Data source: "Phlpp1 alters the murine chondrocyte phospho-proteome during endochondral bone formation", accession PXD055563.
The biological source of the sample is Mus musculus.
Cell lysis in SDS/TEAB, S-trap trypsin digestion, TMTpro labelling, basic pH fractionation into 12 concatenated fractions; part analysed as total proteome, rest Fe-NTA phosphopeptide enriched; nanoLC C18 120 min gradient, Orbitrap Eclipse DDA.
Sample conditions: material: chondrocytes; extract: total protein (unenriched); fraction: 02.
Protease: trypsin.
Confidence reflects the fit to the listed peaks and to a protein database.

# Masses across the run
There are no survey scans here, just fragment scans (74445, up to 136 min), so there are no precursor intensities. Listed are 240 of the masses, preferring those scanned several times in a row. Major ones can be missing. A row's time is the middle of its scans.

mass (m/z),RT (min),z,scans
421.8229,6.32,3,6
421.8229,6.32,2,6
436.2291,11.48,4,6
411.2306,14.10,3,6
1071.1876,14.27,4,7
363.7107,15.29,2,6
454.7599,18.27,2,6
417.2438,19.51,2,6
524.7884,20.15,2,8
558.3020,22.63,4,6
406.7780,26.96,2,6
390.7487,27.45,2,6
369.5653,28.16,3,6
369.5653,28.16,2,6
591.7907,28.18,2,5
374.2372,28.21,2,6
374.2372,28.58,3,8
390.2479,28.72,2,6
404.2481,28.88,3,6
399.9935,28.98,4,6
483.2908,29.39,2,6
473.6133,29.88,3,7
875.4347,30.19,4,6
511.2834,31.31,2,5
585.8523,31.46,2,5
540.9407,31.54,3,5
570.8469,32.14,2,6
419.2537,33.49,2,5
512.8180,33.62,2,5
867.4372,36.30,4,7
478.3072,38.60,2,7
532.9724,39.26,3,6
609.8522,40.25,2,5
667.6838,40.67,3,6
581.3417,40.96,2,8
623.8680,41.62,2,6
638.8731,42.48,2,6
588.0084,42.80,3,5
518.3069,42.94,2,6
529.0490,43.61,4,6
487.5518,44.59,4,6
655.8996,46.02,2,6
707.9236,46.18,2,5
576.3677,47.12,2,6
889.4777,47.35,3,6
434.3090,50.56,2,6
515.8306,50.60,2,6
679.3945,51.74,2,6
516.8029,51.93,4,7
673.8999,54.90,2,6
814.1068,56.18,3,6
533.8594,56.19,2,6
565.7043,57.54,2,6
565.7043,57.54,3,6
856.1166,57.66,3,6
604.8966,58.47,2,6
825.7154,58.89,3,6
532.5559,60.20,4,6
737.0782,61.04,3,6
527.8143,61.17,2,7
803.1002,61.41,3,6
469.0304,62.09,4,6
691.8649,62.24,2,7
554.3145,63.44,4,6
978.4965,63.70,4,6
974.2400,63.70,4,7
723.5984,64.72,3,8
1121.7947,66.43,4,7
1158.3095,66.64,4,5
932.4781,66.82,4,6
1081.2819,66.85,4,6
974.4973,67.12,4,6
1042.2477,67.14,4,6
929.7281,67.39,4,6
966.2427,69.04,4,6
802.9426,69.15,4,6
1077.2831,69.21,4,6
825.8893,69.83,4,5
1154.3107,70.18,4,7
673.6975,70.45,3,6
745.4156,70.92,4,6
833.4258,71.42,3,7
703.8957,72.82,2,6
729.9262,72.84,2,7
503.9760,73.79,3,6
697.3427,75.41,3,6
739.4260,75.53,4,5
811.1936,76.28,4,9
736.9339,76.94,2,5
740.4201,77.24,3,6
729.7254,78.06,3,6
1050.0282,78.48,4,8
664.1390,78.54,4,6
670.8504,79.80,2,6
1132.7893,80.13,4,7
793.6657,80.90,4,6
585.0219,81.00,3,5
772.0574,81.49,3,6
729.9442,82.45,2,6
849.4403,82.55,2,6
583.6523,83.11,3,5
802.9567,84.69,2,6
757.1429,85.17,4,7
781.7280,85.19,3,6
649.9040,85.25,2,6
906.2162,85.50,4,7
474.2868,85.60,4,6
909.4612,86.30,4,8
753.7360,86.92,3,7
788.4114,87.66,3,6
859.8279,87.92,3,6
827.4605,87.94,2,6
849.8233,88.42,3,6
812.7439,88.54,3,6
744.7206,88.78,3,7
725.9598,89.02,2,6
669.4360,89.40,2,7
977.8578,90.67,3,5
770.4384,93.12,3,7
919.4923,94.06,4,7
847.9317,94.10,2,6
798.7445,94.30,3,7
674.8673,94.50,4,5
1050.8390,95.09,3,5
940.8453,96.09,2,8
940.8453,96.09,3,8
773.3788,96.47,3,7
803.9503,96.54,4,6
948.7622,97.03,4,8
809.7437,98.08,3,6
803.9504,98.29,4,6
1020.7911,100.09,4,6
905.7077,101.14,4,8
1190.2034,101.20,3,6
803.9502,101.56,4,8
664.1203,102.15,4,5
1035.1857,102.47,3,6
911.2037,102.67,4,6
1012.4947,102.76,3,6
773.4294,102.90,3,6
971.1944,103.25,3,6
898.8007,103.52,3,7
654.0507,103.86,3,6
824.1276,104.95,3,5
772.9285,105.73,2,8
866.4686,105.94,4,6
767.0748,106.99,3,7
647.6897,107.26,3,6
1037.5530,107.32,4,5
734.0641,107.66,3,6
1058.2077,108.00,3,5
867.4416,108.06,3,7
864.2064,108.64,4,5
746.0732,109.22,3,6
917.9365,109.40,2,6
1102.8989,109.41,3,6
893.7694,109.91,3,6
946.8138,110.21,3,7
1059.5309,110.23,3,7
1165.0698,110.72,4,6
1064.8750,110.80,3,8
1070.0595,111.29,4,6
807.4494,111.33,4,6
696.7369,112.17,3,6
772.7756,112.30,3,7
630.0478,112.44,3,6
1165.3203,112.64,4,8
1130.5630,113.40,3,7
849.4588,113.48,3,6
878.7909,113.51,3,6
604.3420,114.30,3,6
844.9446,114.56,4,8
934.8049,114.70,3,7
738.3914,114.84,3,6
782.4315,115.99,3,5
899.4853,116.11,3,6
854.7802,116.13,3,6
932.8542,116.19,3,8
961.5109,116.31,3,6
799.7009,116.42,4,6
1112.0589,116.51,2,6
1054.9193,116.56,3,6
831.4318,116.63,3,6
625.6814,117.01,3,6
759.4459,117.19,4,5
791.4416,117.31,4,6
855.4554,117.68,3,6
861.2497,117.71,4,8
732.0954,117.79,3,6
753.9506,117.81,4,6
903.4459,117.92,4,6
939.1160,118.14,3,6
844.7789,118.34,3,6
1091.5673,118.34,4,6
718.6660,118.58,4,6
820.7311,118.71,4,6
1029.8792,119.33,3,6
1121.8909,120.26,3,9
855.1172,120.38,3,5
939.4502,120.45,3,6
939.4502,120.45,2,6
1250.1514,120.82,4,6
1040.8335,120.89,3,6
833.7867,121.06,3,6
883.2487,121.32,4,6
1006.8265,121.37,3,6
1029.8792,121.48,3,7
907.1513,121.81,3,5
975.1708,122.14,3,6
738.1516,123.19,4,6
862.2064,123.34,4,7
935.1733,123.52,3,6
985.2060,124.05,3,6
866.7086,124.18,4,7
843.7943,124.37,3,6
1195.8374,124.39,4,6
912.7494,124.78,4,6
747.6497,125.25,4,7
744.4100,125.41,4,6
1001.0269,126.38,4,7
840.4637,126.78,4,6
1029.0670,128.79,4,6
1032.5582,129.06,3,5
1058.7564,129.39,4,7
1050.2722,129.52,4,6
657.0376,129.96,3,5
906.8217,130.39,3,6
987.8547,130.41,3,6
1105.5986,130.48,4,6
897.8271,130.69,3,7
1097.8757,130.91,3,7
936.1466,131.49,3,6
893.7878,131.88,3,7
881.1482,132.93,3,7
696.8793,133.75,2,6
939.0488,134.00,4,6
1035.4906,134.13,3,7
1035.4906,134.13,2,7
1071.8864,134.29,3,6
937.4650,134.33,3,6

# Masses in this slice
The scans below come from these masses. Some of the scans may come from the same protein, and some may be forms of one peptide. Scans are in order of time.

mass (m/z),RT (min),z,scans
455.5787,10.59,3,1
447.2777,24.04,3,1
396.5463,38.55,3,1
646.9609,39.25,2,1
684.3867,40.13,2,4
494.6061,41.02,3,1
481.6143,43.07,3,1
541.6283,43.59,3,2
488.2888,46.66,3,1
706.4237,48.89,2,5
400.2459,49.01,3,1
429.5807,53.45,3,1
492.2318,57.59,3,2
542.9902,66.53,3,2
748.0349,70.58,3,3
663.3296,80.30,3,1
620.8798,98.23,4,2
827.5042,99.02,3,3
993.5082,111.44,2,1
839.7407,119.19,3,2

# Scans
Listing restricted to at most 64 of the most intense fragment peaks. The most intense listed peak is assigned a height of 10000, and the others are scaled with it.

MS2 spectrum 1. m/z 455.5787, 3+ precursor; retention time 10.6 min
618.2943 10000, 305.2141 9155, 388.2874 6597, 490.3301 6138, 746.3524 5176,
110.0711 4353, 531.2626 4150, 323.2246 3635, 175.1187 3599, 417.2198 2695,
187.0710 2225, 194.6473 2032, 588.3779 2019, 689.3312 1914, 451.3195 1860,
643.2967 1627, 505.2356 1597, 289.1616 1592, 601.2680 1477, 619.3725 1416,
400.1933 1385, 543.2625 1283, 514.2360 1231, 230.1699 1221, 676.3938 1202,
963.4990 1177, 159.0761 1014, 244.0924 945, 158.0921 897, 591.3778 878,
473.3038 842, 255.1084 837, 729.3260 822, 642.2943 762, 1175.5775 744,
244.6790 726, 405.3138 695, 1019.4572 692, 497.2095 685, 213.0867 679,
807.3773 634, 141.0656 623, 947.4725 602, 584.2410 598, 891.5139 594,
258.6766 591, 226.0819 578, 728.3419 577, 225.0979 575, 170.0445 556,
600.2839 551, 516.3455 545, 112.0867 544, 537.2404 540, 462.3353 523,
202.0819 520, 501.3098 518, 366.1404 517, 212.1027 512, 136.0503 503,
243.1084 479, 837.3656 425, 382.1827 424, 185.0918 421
Fragment ions:
m/z 175.1187: y1
m/z 289.1616: y2
m/z 417.2198: y3
m/z 531.2626: y4
m/z 618.2943: y5
m/z 689.3312: y6
m/z 746.3524: y7
m/z 490.3301: b2
m/z 619.3725: b3
m/z 676.3938: b4
m/z 158.0921: y1-NH3
m/z 400.1933: y3-NH3
m/z 514.2360: y4-NH3
m/z 600.2839: y5-H2O
m/z 601.2680: y5-NH3
m/z 728.3419: y7-H2O
m/z 729.3260: y7-NH3
m/z 473.3038: b2-NH3
m/z 405.3138: a1
m/z 462.3353: a2
m/z 591.3778: a3
m/z 141.0656: internal AS-H2O
m/z 159.0761: internal AS
m/z 187.0710: internal GE
m/z 202.0819: internal SN
m/z 226.0819: internal GEG-H2O
m/z 243.1084: internal NQ
m/z 244.0924: internal GEG
m/z 112.0867: immonium R-NH3
m/z 305.2141: tag ion
Best hit: K[TMTpro]GEGASNQNR (0.75); [TMTpro]-KGEGASNQNR (0.25)
These differ only in where the modification sits.

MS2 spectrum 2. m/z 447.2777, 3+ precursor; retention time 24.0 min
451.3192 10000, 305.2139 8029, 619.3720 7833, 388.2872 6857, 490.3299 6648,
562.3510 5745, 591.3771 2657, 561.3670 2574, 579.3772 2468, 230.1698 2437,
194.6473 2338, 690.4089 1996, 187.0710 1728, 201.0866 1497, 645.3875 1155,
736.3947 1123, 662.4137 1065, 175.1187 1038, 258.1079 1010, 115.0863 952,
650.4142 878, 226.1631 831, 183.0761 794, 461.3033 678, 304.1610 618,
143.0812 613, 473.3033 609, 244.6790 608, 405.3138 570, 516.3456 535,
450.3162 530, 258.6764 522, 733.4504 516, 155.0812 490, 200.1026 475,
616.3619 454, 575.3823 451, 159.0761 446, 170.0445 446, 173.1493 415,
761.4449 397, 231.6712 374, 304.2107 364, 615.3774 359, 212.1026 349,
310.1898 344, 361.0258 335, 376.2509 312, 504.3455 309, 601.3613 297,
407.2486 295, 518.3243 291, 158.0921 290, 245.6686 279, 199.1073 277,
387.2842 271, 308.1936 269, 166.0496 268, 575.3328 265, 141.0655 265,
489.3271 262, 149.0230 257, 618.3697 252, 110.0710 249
Fragment ions:
m/z 451.3192: y1
m/z 226.1631: y1++
m/z 579.3772: y2
m/z 650.4142: y3
m/z 490.3299: b2
m/z 245.6686: b2++
m/z 619.3720: b3
m/z 310.1898: b3++
m/z 690.4089: b4
m/z 761.4449: b5
m/z 561.3670: y2-H2O
m/z 562.3510: y2-NH3
m/z 473.3033: b2-NH3
m/z 601.3613: b3-H2O
m/z 405.3138: a1
m/z 591.3771: a3
m/z 662.4137: a4
m/z 733.4504: a5
m/z 115.0863: internal AA-CO
m/z 143.0812: internal AA
m/z 159.0761: internal GE-CO
m/z 183.0761: internal EA-H2O
m/z 187.0710: internal GE
m/z 200.1026: internal AQ
m/z 201.0866: internal EA
m/z 258.1079: internal GEA
m/z 305.2139: tag ion
Best hit: K[TMTpro]GEAAQK[TMTpro] (0.50); anything else (0.50)

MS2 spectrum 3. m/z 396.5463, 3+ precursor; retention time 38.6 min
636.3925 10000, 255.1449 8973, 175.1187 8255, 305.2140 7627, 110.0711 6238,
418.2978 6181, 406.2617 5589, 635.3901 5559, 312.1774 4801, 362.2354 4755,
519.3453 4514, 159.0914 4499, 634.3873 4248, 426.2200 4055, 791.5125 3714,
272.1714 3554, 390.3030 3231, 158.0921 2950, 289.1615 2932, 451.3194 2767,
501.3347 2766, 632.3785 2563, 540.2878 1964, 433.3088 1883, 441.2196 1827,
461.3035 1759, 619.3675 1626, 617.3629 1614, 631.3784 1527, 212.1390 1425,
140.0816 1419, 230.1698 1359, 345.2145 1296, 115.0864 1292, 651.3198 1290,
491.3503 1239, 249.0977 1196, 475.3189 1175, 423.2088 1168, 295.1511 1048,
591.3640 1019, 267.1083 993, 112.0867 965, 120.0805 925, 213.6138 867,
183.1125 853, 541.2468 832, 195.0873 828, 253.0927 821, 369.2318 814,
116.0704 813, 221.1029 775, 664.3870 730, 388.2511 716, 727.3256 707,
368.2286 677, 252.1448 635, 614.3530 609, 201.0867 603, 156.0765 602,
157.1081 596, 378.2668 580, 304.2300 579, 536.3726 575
Fragment ions:
m/z 175.1187: y1
m/z 289.1615: y3
m/z 426.2200: y4
m/z 213.6138: y4++
m/z 541.2468: y5
m/z 727.3256: y6
m/z 362.2354: b1
m/z 461.3035: b2
m/z 157.1081: y1-H2O
m/z 158.0921: y1-NH3
m/z 433.3088: a2
m/z 110.0711: immonium H
m/z 112.0867: immonium R-NH3
m/z 159.0914: immonium W
m/z 305.2140: tag ion
Best hit: [TMTpro]-GVWDHGGR (0.99)

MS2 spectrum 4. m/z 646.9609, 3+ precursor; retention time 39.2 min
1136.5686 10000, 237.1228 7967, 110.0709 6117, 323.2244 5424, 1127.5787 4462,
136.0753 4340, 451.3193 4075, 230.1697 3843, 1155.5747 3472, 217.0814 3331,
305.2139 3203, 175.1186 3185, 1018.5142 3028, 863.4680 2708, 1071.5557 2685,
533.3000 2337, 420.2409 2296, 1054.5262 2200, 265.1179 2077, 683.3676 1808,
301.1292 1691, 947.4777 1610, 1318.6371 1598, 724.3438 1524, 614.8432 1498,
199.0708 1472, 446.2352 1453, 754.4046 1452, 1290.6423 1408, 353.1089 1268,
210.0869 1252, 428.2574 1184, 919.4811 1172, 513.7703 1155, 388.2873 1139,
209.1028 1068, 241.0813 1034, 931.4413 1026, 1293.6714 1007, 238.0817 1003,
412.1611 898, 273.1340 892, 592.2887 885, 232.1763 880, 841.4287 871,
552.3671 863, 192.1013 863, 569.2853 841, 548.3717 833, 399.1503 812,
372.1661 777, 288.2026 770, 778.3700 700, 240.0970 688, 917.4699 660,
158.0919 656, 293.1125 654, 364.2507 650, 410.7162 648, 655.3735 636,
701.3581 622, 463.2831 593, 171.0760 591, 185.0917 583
Fragment ions:
m/z 947.4777: b6
m/z 1018.5142: b7
m/z 1155.5747: b8
m/z 1318.6371: b9
m/z 724.3438: b10++
m/z 217.0814: y2-H2O
m/z 569.2853: b8-H2O++
m/z 919.4811: a6
m/z 1127.5787: a8
m/z 1290.6423: a9
m/z 372.1661: internal YAH
m/z 110.0709: immonium H
m/z 136.0753: immonium Y
m/z 305.2139: tag ion
Best hit: [TMTpro]-TYASGYAHYEEQES (0.90)

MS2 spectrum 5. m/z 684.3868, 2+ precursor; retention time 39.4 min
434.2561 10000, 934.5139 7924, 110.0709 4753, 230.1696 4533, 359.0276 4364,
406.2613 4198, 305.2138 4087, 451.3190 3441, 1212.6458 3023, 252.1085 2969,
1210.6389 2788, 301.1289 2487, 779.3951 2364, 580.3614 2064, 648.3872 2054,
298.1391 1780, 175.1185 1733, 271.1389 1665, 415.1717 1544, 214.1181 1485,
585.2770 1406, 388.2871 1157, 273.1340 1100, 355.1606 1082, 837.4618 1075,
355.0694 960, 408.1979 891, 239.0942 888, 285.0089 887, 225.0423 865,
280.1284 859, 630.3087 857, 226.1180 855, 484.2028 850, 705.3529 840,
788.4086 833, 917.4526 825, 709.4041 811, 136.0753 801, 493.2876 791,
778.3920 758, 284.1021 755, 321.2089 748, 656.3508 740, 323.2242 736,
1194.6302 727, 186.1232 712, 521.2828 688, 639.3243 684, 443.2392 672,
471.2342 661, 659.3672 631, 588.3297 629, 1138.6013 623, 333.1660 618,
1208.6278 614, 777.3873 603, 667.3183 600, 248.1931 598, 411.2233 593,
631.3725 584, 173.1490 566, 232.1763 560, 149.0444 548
Fragment ions:
m/z 451.3190: y1
m/z 580.3614: y2
m/z 709.4041: y3
m/z 837.4618: y5
m/z 934.5139: y6
m/z 434.2561: b1
m/z 588.3297: b3
m/z 659.3672: b4
m/z 788.4086: b5
m/z 917.4526: b6
m/z 406.2613: a1
m/z 631.3725: a4
m/z 226.1180: internal PGA
m/z 355.1606: internal PGAE
m/z 484.2028: internal PGAEE
m/z 305.2138: tag ion
Best hit: [TMTpro]-EPGAEEK[TMTpro] (0.99)

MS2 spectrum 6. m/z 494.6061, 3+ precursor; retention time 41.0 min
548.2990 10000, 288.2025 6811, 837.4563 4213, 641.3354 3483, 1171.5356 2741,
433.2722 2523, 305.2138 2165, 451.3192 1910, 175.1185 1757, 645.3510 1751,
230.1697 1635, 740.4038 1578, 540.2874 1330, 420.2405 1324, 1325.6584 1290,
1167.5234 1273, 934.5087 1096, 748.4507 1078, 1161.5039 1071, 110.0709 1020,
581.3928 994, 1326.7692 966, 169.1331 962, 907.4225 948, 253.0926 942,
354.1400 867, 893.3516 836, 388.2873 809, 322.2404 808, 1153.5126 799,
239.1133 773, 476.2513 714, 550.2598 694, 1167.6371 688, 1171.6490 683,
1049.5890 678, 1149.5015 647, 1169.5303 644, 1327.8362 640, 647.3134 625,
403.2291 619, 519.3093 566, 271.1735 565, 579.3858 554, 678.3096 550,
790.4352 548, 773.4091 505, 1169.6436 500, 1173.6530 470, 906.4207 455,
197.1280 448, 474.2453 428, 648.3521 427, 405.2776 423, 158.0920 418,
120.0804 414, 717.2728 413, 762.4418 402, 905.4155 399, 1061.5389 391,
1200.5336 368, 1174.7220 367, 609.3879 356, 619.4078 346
Fragment ions:
m/z 175.1185: y1
m/z 288.2025: y2
m/z 403.2291: y3
m/z 540.2874: y4
m/z 641.3354: y5
m/z 740.4038: y6
m/z 837.4563: y7
m/z 934.5087: y8
m/z 433.2722: b1
m/z 548.2990: b2
m/z 645.3510: b3
m/z 158.0920: y1-NH3
m/z 271.1735: y2-NH3
m/z 405.2776: a1
m/z 169.1331: internal PV-CO
m/z 197.1280: internal PV
m/z 239.1133: internal TH
m/z 253.0926: internal HD
m/z 354.1400: internal THD
m/z 550.2598: internal PVTHD
m/z 647.3134: internal PPVTHD
m/z 110.0709: immonium H
m/z 305.2138: tag ion
Best hit: [TMTpro]-QDPPVTHDLR (0.99)

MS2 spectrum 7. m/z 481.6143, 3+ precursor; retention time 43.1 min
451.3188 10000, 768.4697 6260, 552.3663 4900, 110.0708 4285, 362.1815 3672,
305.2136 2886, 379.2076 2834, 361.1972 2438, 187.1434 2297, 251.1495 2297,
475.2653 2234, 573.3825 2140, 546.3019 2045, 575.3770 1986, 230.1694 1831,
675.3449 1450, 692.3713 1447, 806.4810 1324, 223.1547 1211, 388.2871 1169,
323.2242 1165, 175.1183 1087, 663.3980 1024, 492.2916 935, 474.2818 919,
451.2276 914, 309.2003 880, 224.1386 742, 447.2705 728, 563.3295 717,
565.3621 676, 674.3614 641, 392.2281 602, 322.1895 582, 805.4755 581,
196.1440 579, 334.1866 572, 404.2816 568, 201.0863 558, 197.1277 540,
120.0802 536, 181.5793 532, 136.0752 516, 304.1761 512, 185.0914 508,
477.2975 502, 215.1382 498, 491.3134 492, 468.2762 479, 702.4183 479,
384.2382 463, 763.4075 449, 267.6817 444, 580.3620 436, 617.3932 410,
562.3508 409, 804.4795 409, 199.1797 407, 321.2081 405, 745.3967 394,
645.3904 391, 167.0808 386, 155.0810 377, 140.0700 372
Fragment ions:
m/z 451.3188: y1
m/z 552.3663: y2
m/z 379.2076: b3
m/z 492.2916: b4
m/z 563.3295: b5
m/z 692.3713: b6
m/z 763.4075: b7
m/z 267.6817: y2-H2O++
m/z 663.3980: y3-NH3
m/z 224.1386: b2-H2O
m/z 361.1972: b3-H2O
m/z 362.1815: b3-NH3
m/z 474.2818: b4-H2O
m/z 475.2653: b4-NH3
m/z 546.3019: b5-NH3
m/z 674.3614: b6-H2O
m/z 675.3449: b6-NH3
m/z 745.3967: b7-H2O
m/z 201.0863: internal AE
m/z 223.1547: internal LH-CO
m/z 251.1495: internal LH
m/z 322.1895: internal HLA
m/z 451.2276: internal HLAE
m/z 110.0708: immonium H
m/z 305.2136: tag ion
Best hit: QLHLAEAQTK[TMTpro] (0.99)

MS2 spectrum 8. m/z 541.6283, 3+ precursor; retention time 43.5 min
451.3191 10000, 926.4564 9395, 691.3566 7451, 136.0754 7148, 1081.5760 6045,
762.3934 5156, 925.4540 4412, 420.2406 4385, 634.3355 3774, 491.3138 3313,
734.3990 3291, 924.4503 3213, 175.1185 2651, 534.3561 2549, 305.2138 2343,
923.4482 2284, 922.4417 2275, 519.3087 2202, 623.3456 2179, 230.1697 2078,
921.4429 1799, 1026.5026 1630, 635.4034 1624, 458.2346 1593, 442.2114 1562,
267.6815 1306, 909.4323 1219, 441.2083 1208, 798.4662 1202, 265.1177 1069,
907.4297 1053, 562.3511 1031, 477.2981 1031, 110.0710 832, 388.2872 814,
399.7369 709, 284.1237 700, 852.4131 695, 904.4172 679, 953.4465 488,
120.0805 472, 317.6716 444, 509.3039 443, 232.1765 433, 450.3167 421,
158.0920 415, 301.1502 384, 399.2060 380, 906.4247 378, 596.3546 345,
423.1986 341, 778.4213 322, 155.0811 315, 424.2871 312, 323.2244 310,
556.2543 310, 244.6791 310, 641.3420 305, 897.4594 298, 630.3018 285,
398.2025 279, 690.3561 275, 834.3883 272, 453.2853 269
Fragment ions:
m/z 451.3191: y1
m/z 420.2406: b1
m/z 519.3087: b2
m/z 634.3355: b3
m/z 691.3566: b4
m/z 762.3934: b5
m/z 491.3138: a2
m/z 734.3990: a5
m/z 120.0805: immonium F
m/z 305.2138: tag ion
Best hit: [TMTpro]-DVDGAFM[Oxidation]NK[TMTpro] at M+2 (0.90)

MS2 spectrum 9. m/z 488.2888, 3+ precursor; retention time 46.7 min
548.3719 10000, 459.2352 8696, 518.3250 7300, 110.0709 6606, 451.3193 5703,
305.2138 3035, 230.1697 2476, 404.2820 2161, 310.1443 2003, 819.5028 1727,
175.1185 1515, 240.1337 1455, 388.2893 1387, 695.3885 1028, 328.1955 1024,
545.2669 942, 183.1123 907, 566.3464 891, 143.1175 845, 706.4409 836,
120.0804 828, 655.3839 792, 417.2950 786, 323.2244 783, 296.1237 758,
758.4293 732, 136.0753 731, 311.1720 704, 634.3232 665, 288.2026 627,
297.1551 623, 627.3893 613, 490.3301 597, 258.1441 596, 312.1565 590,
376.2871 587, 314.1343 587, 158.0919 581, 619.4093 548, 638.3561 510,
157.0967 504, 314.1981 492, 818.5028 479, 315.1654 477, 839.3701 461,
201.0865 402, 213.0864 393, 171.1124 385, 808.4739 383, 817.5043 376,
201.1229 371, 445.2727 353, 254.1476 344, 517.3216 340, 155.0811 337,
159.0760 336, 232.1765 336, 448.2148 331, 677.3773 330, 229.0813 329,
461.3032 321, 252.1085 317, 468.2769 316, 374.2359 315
Fragment ions:
m/z 451.3193: y1
m/z 566.3464: y2
m/z 695.3885: y3
m/z 808.4739: y4
m/z 404.2820: b1
m/z 518.3250: b2
m/z 655.3839: b3
m/z 328.1955: b3++
m/z 677.3773: y3-H2O
m/z 638.3561: b3-NH3
m/z 376.2871: a1
m/z 490.3301: a2
m/z 627.3893: a3
m/z 110.0709: immonium H
m/z 305.2138: tag ion
Best hit: [TMTpro]-VNHLEDK[TMTpro] (0.99)

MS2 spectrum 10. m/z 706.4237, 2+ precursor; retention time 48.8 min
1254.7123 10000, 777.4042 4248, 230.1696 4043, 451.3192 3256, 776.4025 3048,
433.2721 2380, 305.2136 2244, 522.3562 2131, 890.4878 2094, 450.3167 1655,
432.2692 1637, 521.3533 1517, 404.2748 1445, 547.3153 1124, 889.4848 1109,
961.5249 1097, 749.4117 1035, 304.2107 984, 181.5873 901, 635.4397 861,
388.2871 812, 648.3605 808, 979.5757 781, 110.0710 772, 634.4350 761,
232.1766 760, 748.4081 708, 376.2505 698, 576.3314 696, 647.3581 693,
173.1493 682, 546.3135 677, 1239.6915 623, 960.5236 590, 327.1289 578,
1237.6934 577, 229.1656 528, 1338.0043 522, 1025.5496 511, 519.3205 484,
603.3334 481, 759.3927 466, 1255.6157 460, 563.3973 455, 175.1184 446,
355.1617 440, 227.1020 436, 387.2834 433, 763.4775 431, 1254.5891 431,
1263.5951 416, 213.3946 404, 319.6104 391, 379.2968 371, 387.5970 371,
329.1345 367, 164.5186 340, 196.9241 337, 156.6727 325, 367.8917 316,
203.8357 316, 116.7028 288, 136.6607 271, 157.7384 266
Fragment ions:
m/z 451.3192: y1
m/z 522.3562: y2
m/z 635.4397: y3
m/z 979.5757: y6
m/z 433.2721: b1
m/z 547.3153: b2
m/z 648.3605: b3
m/z 777.4042: b4
m/z 890.4878: b5
m/z 961.5249: b6
m/z 759.3927: b4-H2O
m/z 519.3205: a2
m/z 749.4117: a4
m/z 305.2136: tag ion
Best hit: [TMTpro]-QNTELAK[TMTpro] (0.99)

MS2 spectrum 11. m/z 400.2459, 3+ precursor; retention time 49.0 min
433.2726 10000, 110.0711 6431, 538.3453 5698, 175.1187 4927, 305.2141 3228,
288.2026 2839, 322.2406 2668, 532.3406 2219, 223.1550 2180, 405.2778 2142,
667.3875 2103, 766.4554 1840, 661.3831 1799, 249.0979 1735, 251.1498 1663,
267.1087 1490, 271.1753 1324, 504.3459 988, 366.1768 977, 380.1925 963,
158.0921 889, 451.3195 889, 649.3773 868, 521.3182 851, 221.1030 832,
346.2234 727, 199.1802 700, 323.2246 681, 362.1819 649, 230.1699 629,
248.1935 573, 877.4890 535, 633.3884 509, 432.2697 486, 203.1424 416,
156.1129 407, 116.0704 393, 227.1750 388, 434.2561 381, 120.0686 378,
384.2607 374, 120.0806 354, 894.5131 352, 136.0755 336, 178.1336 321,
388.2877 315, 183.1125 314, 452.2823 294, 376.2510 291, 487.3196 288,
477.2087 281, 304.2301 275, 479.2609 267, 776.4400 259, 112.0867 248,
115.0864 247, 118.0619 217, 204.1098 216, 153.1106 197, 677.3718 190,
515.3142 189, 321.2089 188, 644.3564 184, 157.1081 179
Fragment ions:
m/z 175.1187: y1
m/z 288.2026: y2
m/z 538.3453: y4
m/z 667.3875: y5
m/z 766.4554: y6
m/z 433.2726: b1
m/z 532.3406: b2
m/z 661.3831: b3
m/z 157.1081: y1-H2O
m/z 158.0921: y1-NH3
m/z 271.1753: y2-NH3
m/z 384.2607: y3-NH3
m/z 521.3182: y4-NH3
m/z 649.3773: y5-H2O
m/z 515.3142: b2-NH3
m/z 644.3564: b3-NH3
m/z 405.2778: a1
m/z 504.3459: a2
m/z 633.3884: a3
m/z 199.1802: internal IL-CO
m/z 223.1550: internal HI-CO
m/z 227.1750: internal IL
m/z 249.0979: internal EH-H2O
m/z 251.1498: internal HI
m/z 267.1087: internal EH
m/z 362.1819: internal EHI-H2O
m/z 366.1768: internal VEH
m/z 380.1925: internal EHI
m/z 479.2609: internal VEHI
m/z 110.0711: immonium H
m/z 112.0867: immonium R-NH3
m/z 305.2141: tag ion
Best hit: [TMTpro]-QVEHILR (0.95)

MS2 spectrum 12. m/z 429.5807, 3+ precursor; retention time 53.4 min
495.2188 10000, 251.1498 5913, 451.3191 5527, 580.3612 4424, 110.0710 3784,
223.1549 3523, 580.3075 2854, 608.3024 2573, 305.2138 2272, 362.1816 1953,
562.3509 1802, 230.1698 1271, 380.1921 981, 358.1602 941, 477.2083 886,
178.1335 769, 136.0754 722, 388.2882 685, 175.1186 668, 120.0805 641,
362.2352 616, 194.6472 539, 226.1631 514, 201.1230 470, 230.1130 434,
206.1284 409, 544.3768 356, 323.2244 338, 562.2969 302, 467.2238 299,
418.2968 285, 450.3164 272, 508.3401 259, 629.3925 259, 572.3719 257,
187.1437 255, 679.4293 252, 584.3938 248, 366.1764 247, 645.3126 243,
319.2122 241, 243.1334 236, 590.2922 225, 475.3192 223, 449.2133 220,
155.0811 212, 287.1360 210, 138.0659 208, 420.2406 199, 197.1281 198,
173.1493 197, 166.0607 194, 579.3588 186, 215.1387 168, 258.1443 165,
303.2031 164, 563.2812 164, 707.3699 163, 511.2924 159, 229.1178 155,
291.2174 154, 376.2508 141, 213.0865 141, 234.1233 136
Fragment ions:
m/z 451.3191: y1
m/z 226.1631: y1++
m/z 580.3612: y2
m/z 679.4293: y3
m/z 251.1498: b2
m/z 380.1921: b3
m/z 495.2188: b4
m/z 608.3024: b5
m/z 707.3699: b6
m/z 562.3509: y2-H2O
m/z 362.1816: b3-H2O
m/z 477.2083: b4-H2O
m/z 590.2922: b5-H2O
m/z 223.1549: a2
m/z 467.2238: a4
m/z 580.3075: a5
m/z 201.1230: internal DI-CO
m/z 215.1387: internal LE-CO
m/z 229.1178: internal DI
m/z 243.1334: internal LE
m/z 358.1602: internal LED
m/z 110.0710: immonium H
m/z 305.2138: tag ion
Best hit: HLEDIVEK[TMTpro] (0.99)

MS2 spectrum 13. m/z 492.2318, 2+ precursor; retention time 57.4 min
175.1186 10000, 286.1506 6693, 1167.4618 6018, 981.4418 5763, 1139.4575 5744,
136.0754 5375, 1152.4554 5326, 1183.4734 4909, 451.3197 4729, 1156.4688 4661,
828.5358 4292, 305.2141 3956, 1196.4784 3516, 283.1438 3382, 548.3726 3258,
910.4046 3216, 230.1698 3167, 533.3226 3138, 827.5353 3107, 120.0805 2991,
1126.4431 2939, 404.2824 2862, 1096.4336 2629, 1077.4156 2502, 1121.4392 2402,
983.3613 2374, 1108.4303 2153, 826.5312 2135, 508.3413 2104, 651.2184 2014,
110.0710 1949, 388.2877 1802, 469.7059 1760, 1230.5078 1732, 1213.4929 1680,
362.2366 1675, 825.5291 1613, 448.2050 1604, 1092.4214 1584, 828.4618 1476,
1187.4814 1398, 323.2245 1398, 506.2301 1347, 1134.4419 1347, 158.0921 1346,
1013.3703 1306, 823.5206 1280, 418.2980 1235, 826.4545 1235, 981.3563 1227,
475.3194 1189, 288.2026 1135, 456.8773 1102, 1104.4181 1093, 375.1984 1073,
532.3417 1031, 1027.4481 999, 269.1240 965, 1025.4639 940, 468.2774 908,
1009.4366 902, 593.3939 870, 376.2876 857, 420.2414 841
Fragment ions: -
Best hit: none found

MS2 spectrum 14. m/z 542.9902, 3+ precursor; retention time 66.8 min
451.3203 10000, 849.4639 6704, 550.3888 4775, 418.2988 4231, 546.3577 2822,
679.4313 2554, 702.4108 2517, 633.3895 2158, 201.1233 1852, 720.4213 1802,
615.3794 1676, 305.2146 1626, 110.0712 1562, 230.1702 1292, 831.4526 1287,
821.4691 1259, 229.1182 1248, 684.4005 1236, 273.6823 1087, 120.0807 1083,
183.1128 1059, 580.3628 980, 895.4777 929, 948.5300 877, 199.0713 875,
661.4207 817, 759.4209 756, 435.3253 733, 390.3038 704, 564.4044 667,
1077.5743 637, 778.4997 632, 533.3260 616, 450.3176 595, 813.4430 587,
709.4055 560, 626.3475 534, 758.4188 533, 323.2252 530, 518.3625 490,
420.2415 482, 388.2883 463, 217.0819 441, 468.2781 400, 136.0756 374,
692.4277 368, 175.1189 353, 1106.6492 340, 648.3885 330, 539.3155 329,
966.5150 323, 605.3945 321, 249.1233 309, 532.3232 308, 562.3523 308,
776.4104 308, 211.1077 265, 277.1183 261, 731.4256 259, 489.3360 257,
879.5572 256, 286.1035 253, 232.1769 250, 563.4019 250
Fragment ions:
m/z 451.3203: y1
m/z 550.3888: y2
m/z 679.4313: y3
m/z 778.4997: y4
m/z 418.2988: b1
m/z 546.3577: b2
m/z 633.3895: b3
m/z 720.4213: b4
m/z 849.4639: b5
m/z 948.5300: b6
m/z 1077.5743: b7
m/z 661.4207: y3-H2O
m/z 615.3794: b3-H2O
m/z 702.4108: b4-H2O
m/z 831.4526: b5-H2O
m/z 390.3038: a1
m/z 518.3625: a2
m/z 605.3945: a3
m/z 692.4277: a4
m/z 821.4691: a5
m/z 199.0713: internal SE-H2O
m/z 201.1233: internal EV-CO
m/z 211.1077: internal EV-H2O
m/z 217.0819: internal SE
m/z 229.1182: internal EV
m/z 305.2146: tag ion
Best hit: [TMTpro]-LQSSEVEVK[TMTpro] (0.99)

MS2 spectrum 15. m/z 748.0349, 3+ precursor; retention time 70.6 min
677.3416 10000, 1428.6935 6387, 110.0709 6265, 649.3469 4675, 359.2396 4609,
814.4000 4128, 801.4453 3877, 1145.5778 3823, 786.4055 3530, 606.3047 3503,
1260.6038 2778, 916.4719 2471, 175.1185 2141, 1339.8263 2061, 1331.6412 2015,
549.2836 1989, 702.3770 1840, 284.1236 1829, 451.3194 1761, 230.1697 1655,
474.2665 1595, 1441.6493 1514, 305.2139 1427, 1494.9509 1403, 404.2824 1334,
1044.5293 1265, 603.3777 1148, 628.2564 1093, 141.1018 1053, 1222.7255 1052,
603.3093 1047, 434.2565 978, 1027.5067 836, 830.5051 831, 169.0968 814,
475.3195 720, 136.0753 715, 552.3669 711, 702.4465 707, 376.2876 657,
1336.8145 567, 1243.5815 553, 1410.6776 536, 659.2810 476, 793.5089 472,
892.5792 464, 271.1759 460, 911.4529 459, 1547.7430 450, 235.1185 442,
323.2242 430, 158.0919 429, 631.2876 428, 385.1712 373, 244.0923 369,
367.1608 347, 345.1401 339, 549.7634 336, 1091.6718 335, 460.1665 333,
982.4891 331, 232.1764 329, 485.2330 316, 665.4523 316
Fragment ions:
m/z 175.1185: y1
m/z 359.2396: y3
m/z 474.2665: y4
m/z 603.3093: y5
m/z 702.3770: y6
m/z 801.4453: y7
m/z 916.4719: y8
m/z 1044.5293: y9
m/z 1145.5778: y10
m/z 1260.6038: y11
m/z 1331.6412: y12
m/z 1428.6935: y13
m/z 434.2565: b1
m/z 549.2836: b2
m/z 606.3047: b3
m/z 677.3416: b4
m/z 814.4000: b5
m/z 911.4529: b6
m/z 982.4891: b7
m/z 1441.6493: b11
m/z 158.0919: y1-NH3
m/z 271.1759: y2-NH3
m/z 1027.5067: y9-NH3
m/z 1243.5815: y11-NH3
m/z 1410.6776: y13-H2O
m/z 1547.7430: y14-H2O
m/z 649.3469: a4
m/z 786.4055: a5
m/z 141.1018: internal PA-CO
m/z 169.0968: internal PA
m/z 235.1185: internal HP
m/z 244.0923: internal QD
m/z 284.1236: internal PAD
m/z 345.1401: internal DTQ
m/z 385.1712: internal PADT
m/z 460.1665: internal DTQD
m/z 628.2564: internal PADTQD
m/z 110.0709: immonium H
m/z 305.2139: tag ion
Best hit: [TMTpro]-EDGAHPADTQDVVEDALR (0.99)

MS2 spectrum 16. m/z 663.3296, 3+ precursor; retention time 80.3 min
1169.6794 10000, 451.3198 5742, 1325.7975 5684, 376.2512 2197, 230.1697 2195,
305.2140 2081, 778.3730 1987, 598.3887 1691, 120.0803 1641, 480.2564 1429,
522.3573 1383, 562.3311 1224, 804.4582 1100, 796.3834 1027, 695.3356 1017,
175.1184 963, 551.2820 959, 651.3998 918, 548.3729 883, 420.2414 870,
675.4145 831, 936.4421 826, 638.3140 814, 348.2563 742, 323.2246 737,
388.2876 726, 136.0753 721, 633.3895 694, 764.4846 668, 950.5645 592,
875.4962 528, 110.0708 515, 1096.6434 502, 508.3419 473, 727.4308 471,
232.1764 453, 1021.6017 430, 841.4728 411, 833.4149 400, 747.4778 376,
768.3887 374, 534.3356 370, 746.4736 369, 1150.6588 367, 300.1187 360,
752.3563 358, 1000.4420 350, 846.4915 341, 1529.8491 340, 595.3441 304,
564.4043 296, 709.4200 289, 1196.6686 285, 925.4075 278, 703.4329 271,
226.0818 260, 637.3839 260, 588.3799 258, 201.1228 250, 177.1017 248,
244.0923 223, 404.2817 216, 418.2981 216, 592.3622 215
Fragment ions:
m/z 451.3198: y1
m/z 598.3887: y2
m/z 727.4308: y3
m/z 841.4728: y4
m/z 420.2414: b1
m/z 551.2820: b2
m/z 638.3140: b3
m/z 695.3356: b4
m/z 796.3834: b5
m/z 1000.4420: b7
m/z 709.4200: y3-H2O
m/z 778.3730: b5-H2O
m/z 925.4075: b6-H2O
m/z 936.4421: b7-CH4SO
m/z 768.3887: a5
m/z 120.0803: immonium F
m/z 305.2140: tag ion
Best hit: [TMTpro]-DMSGTM[Oxidation]GFNEFK[TMTpro] (0.99)

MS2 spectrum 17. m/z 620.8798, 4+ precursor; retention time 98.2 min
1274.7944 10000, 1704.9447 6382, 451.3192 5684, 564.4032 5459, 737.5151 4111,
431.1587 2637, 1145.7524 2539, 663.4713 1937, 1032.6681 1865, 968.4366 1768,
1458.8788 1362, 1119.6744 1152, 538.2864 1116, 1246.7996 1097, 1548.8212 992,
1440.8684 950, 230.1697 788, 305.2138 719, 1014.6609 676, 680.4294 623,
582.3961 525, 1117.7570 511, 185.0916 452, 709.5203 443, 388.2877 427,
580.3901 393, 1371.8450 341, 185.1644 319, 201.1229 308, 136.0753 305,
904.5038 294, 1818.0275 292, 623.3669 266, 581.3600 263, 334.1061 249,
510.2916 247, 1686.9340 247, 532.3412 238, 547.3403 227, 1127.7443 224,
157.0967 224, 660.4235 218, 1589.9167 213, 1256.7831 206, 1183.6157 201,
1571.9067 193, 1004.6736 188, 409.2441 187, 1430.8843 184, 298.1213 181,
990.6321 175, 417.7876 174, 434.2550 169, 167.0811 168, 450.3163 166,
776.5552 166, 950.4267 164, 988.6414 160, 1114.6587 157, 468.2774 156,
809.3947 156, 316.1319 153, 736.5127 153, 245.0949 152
Fragment ions:
m/z 451.3192: y1
m/z 564.4032: y2
m/z 663.4713: y3
m/z 776.5552: y4
m/z 737.5151: b1
m/z 417.7876: b2++
m/z 1032.6681: b4
m/z 1145.7524: b5
m/z 1274.7944: b6
m/z 1371.8450: b7
m/z 1458.8788: b8
m/z 1589.9167: b9
m/z 1704.9447: b10
m/z 1818.0275: b11
m/z 1014.6609: b4-H2O
m/z 1127.7443: b5-H2O
m/z 1256.7831: b6-H2O
m/z 1440.8684: b8-H2O
m/z 1571.9067: b9-H2O
m/z 1686.9340: b10-H2O
m/z 709.5203: a1
m/z 1004.6736: a4
m/z 1117.7570: a5
m/z 1246.7996: a6
m/z 1430.8843: a8
m/z 157.0967: internal PS-CO
m/z 167.0811: internal PS-H2O
m/z 185.0916: internal PS
m/z 298.1213: internal PSM-H2O
m/z 316.1319: internal PSM
m/z 334.1061: internal SMD
m/z 409.2441: internal PPTL
m/z 431.1587: internal PSMD
m/z 538.2864: internal PPTLE
m/z 305.2138: tag ion
Best hit: [TMTpro]-K[TMTpro]PPTLEPSMDIVLK[TMTpro] (0.99)

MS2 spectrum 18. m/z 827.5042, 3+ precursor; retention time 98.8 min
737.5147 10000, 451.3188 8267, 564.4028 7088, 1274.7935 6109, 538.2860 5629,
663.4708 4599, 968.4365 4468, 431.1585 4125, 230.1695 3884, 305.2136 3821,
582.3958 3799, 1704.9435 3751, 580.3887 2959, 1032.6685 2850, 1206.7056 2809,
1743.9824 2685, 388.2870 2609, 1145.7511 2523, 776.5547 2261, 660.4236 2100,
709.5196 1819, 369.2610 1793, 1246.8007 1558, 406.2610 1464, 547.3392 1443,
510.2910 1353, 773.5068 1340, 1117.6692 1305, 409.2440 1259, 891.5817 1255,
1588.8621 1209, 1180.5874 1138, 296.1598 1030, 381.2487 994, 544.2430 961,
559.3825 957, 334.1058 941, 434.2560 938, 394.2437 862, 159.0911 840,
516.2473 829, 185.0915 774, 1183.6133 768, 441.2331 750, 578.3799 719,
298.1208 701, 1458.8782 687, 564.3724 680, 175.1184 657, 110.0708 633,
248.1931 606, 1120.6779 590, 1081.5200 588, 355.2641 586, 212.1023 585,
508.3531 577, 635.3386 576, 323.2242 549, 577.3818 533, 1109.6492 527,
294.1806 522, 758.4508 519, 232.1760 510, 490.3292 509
The same neutral mass as scan 17, at another charge. Shared peaks include that scan's b5, b6, b8, b10, y1, y2, y3 and y4.
Fragment ions:
m/z 451.3188: y1
m/z 564.4028: y2
m/z 663.4708: y3
m/z 776.5547: y4
m/z 891.5817: y5
m/z 1109.6492: y7
m/z 1206.7056: y8
m/z 1743.9824: y13
m/z 737.5147: b1
m/z 369.2610: b1++
m/z 1032.6685: b4
m/z 1145.7511: b5
m/z 1274.7935: b6
m/z 1458.8782: b8
m/z 1704.9435: b10
m/z 564.3724: b5-H2O++
m/z 709.5196: a1
m/z 1246.8007: a6
m/z 185.0915: internal PS
m/z 296.1598: internal PPT
m/z 334.1058: internal SMD
m/z 409.2440: internal PPTL
m/z 431.1585: internal PSMD
m/z 441.2331: internal PTLE
m/z 538.2860: internal PPTLE
m/z 544.2430: internal PSMDI
m/z 635.3386: internal PPTLEP
m/z 305.2136: tag ion
Best hit: [TMTpro]-K[TMTpro]PPTLEPSMDIVLK[TMTpro] (0.99)

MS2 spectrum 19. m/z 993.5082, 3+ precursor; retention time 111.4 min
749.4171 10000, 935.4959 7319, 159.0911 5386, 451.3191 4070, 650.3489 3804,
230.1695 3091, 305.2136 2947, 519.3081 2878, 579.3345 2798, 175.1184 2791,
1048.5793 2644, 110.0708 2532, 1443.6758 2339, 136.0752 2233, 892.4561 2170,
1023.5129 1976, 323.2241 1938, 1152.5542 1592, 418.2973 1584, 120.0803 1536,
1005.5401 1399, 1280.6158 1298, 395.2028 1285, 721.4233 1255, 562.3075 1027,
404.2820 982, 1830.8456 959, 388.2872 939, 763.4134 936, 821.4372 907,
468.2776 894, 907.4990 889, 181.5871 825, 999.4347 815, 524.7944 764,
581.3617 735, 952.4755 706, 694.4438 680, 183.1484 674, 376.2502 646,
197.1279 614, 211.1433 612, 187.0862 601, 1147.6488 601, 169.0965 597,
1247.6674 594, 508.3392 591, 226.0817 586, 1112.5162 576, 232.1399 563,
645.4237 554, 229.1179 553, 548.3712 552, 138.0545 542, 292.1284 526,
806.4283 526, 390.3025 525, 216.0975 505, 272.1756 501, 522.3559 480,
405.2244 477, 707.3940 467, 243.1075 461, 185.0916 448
Fragment ions:
m/z 175.1184: y1
m/z 579.3345: y5
m/z 707.3940: y6
m/z 821.4372: y7
m/z 952.4755: y8
m/z 1023.5129: y9
m/z 1152.5542: y10
m/z 1280.6158: y11
m/z 1443.6758: y12
m/z 1830.8456: y17
m/z 404.2820: b1
m/z 519.3081: b2
m/z 650.3489: b3
m/z 749.4171: b4
m/z 935.4959: b5
m/z 1048.5793: b6
m/z 1147.6488: b7
m/z 562.3075: y5-NH3
m/z 721.4233: a4
m/z 907.4990: a5
m/z 243.1075: internal NQ
m/z 292.1284: internal YQ
m/z 405.2244: internal PGHL
m/z 110.0708: immonium H
m/z 136.0752: immonium Y
m/z 159.0911: immonium W
m/z 305.2136: tag ion
Best hit: [TMTpro]-VDMVWIVGGSSVYQEAMNQPGHLR at M+1 (0.99)

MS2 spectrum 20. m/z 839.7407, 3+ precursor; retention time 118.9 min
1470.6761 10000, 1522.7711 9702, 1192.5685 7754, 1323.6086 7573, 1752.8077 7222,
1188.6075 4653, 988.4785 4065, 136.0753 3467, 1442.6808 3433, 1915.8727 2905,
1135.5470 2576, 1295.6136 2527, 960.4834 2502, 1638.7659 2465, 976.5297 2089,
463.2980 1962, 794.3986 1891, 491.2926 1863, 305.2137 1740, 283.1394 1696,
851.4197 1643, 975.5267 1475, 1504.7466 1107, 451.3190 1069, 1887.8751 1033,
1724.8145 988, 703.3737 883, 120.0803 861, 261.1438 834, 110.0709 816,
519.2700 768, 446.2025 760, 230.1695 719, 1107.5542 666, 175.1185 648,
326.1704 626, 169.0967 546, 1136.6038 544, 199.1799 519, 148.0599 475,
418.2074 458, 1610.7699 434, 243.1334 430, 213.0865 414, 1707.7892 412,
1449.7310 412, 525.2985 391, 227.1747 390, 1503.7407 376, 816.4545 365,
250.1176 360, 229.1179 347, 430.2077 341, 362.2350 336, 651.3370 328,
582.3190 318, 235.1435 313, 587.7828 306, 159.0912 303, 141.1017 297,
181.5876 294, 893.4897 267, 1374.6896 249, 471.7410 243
Fragment ions:
m/z 148.0599: y1
m/z 261.1438: y2
m/z 362.2350: b1
m/z 525.2985: b2
m/z 582.3190: b3
m/z 794.3986: b5
m/z 851.4197: b6
m/z 988.4785: b7
m/z 1135.5470: b8
m/z 1192.5685: b9
m/z 1323.6086: b10
m/z 1470.6761: b11
m/z 1638.7659: b13
m/z 1752.8077: b14
m/z 1915.8727: b15
m/z 243.1334: y2-H2O
m/z 587.7828: b9-H2O++
m/z 960.4834: a7
m/z 1107.5542: a8
m/z 1295.6136: a10
m/z 1442.6808: a11
m/z 1610.7699: a13
m/z 1724.8145: a14
m/z 1887.8751: a15
m/z 141.1017: internal PA-CO
m/z 169.0967: internal PA
m/z 199.1799: internal LI-CO
m/z 213.0865: internal PD
m/z 227.1747: internal LI
m/z 229.1179: internal VE
m/z 283.1394: internal PAN
m/z 430.2077: internal FPAN
m/z 446.2025: internal PANY
m/z 110.0709: immonium H
m/z 120.0803: immonium F
m/z 136.0753: immonium Y
m/z 305.2137: tag ion
Best hit: [TMTpro]-GYGPDGHFGMFPANYVELIE (0.99)
Looks chimeric with: [TMTpro]-WPDLLTEMVNR, 2+, precursor 839.45. Ions: y1 175.1185, y4 519.2700, b3 703.3737, b4 816.4545, y8 975.5267

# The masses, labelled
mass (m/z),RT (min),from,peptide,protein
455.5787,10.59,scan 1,K[TMTpro]GEGASNQNR (site uncertain),Rrbp1
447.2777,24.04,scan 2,K[TMTpro]GEAAQK[TMTpro] (only a guess),"Rrbp1, if the peptide is right"
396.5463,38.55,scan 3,[TMTpro]-GVWDHGGR,Znf330
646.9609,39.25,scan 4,[TMTpro]-TYASGYAHYEEQES,Znf330
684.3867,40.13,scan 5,[TMTpro]-EPGAEEK[TMTpro],Dnajb1
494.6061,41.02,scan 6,[TMTpro]-QDPPVTHDLR,Dnajb1
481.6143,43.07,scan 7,QLHLAEAQTK[TMTpro],Rrbp1
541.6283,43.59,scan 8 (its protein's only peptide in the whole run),[TMTpro]-DVDGAFM[Oxidation]NK[TMTpro] at M+2,"Krt76 (or a close relative), a contaminant (rests on one peptide)"
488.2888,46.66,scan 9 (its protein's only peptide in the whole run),[TMTpro]-VNHLEDK[TMTpro],Prmt7 (rests on one peptide)
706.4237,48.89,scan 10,[TMTpro]-QNTELAK[TMTpro],Rrbp1
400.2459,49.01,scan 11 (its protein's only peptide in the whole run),[TMTpro]-QVEHILR,Tyms (rests on one peptide)
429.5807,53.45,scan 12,HLEDIVEK[TMTpro],Rrbp1
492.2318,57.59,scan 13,not assigned,-
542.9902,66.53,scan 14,[TMTpro]-LQSSEVEVK[TMTpro],Rrbp1
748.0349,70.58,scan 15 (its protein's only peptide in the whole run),[TMTpro]-EDGAHPADTQDVVEDALR,Tmx4 (rests on one peptide)
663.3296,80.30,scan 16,[TMTpro]-DMSGTM[Oxidation]GFNEFK[TMTpro],Sri
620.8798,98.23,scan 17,[TMTpro]-K[TMTpro]PPTLEPSMDIVLK[TMTpro],Rrbp1
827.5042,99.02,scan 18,[TMTpro]-K[TMTpro]PPTLEPSMDIVLK[TMTpro],Rrbp1
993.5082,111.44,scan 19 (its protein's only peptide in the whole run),[TMTpro]-VDMVWIVGGSSVYQEAMNQPGHLR at M+1,Dhfr (rests on one peptide)
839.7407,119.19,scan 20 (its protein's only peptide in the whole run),[TMTpro]-GYGPDGHFGMFPANYVELIE,Dbnl (rests on one peptide)

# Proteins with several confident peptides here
- Scans 1, 7, 10, 12, 14, 17 and 18: 6 peptides of Ribosome-binding protein 1 (Rrbp1, Q99PL5). These scans cover residues 732-741, 1023-1029, 1125-1133, 1255-1264, 1299-1312 and 1375-1382 of its 1605 residues. Scan 2 may belong here too.
- Scans 3 and 4: 2 peptides of Zinc finger protein 330 (Znf330, Q922H9). These scans cover residues 135-142 and 303-316 of its 316 residues.
- Scans 5 and 6: 2 peptides of DnaJ homolog subfamily B member 1 (Dnajb1, Q9QYJ3). These scans cover residues 38-44 and 160-169 of its 340 residues.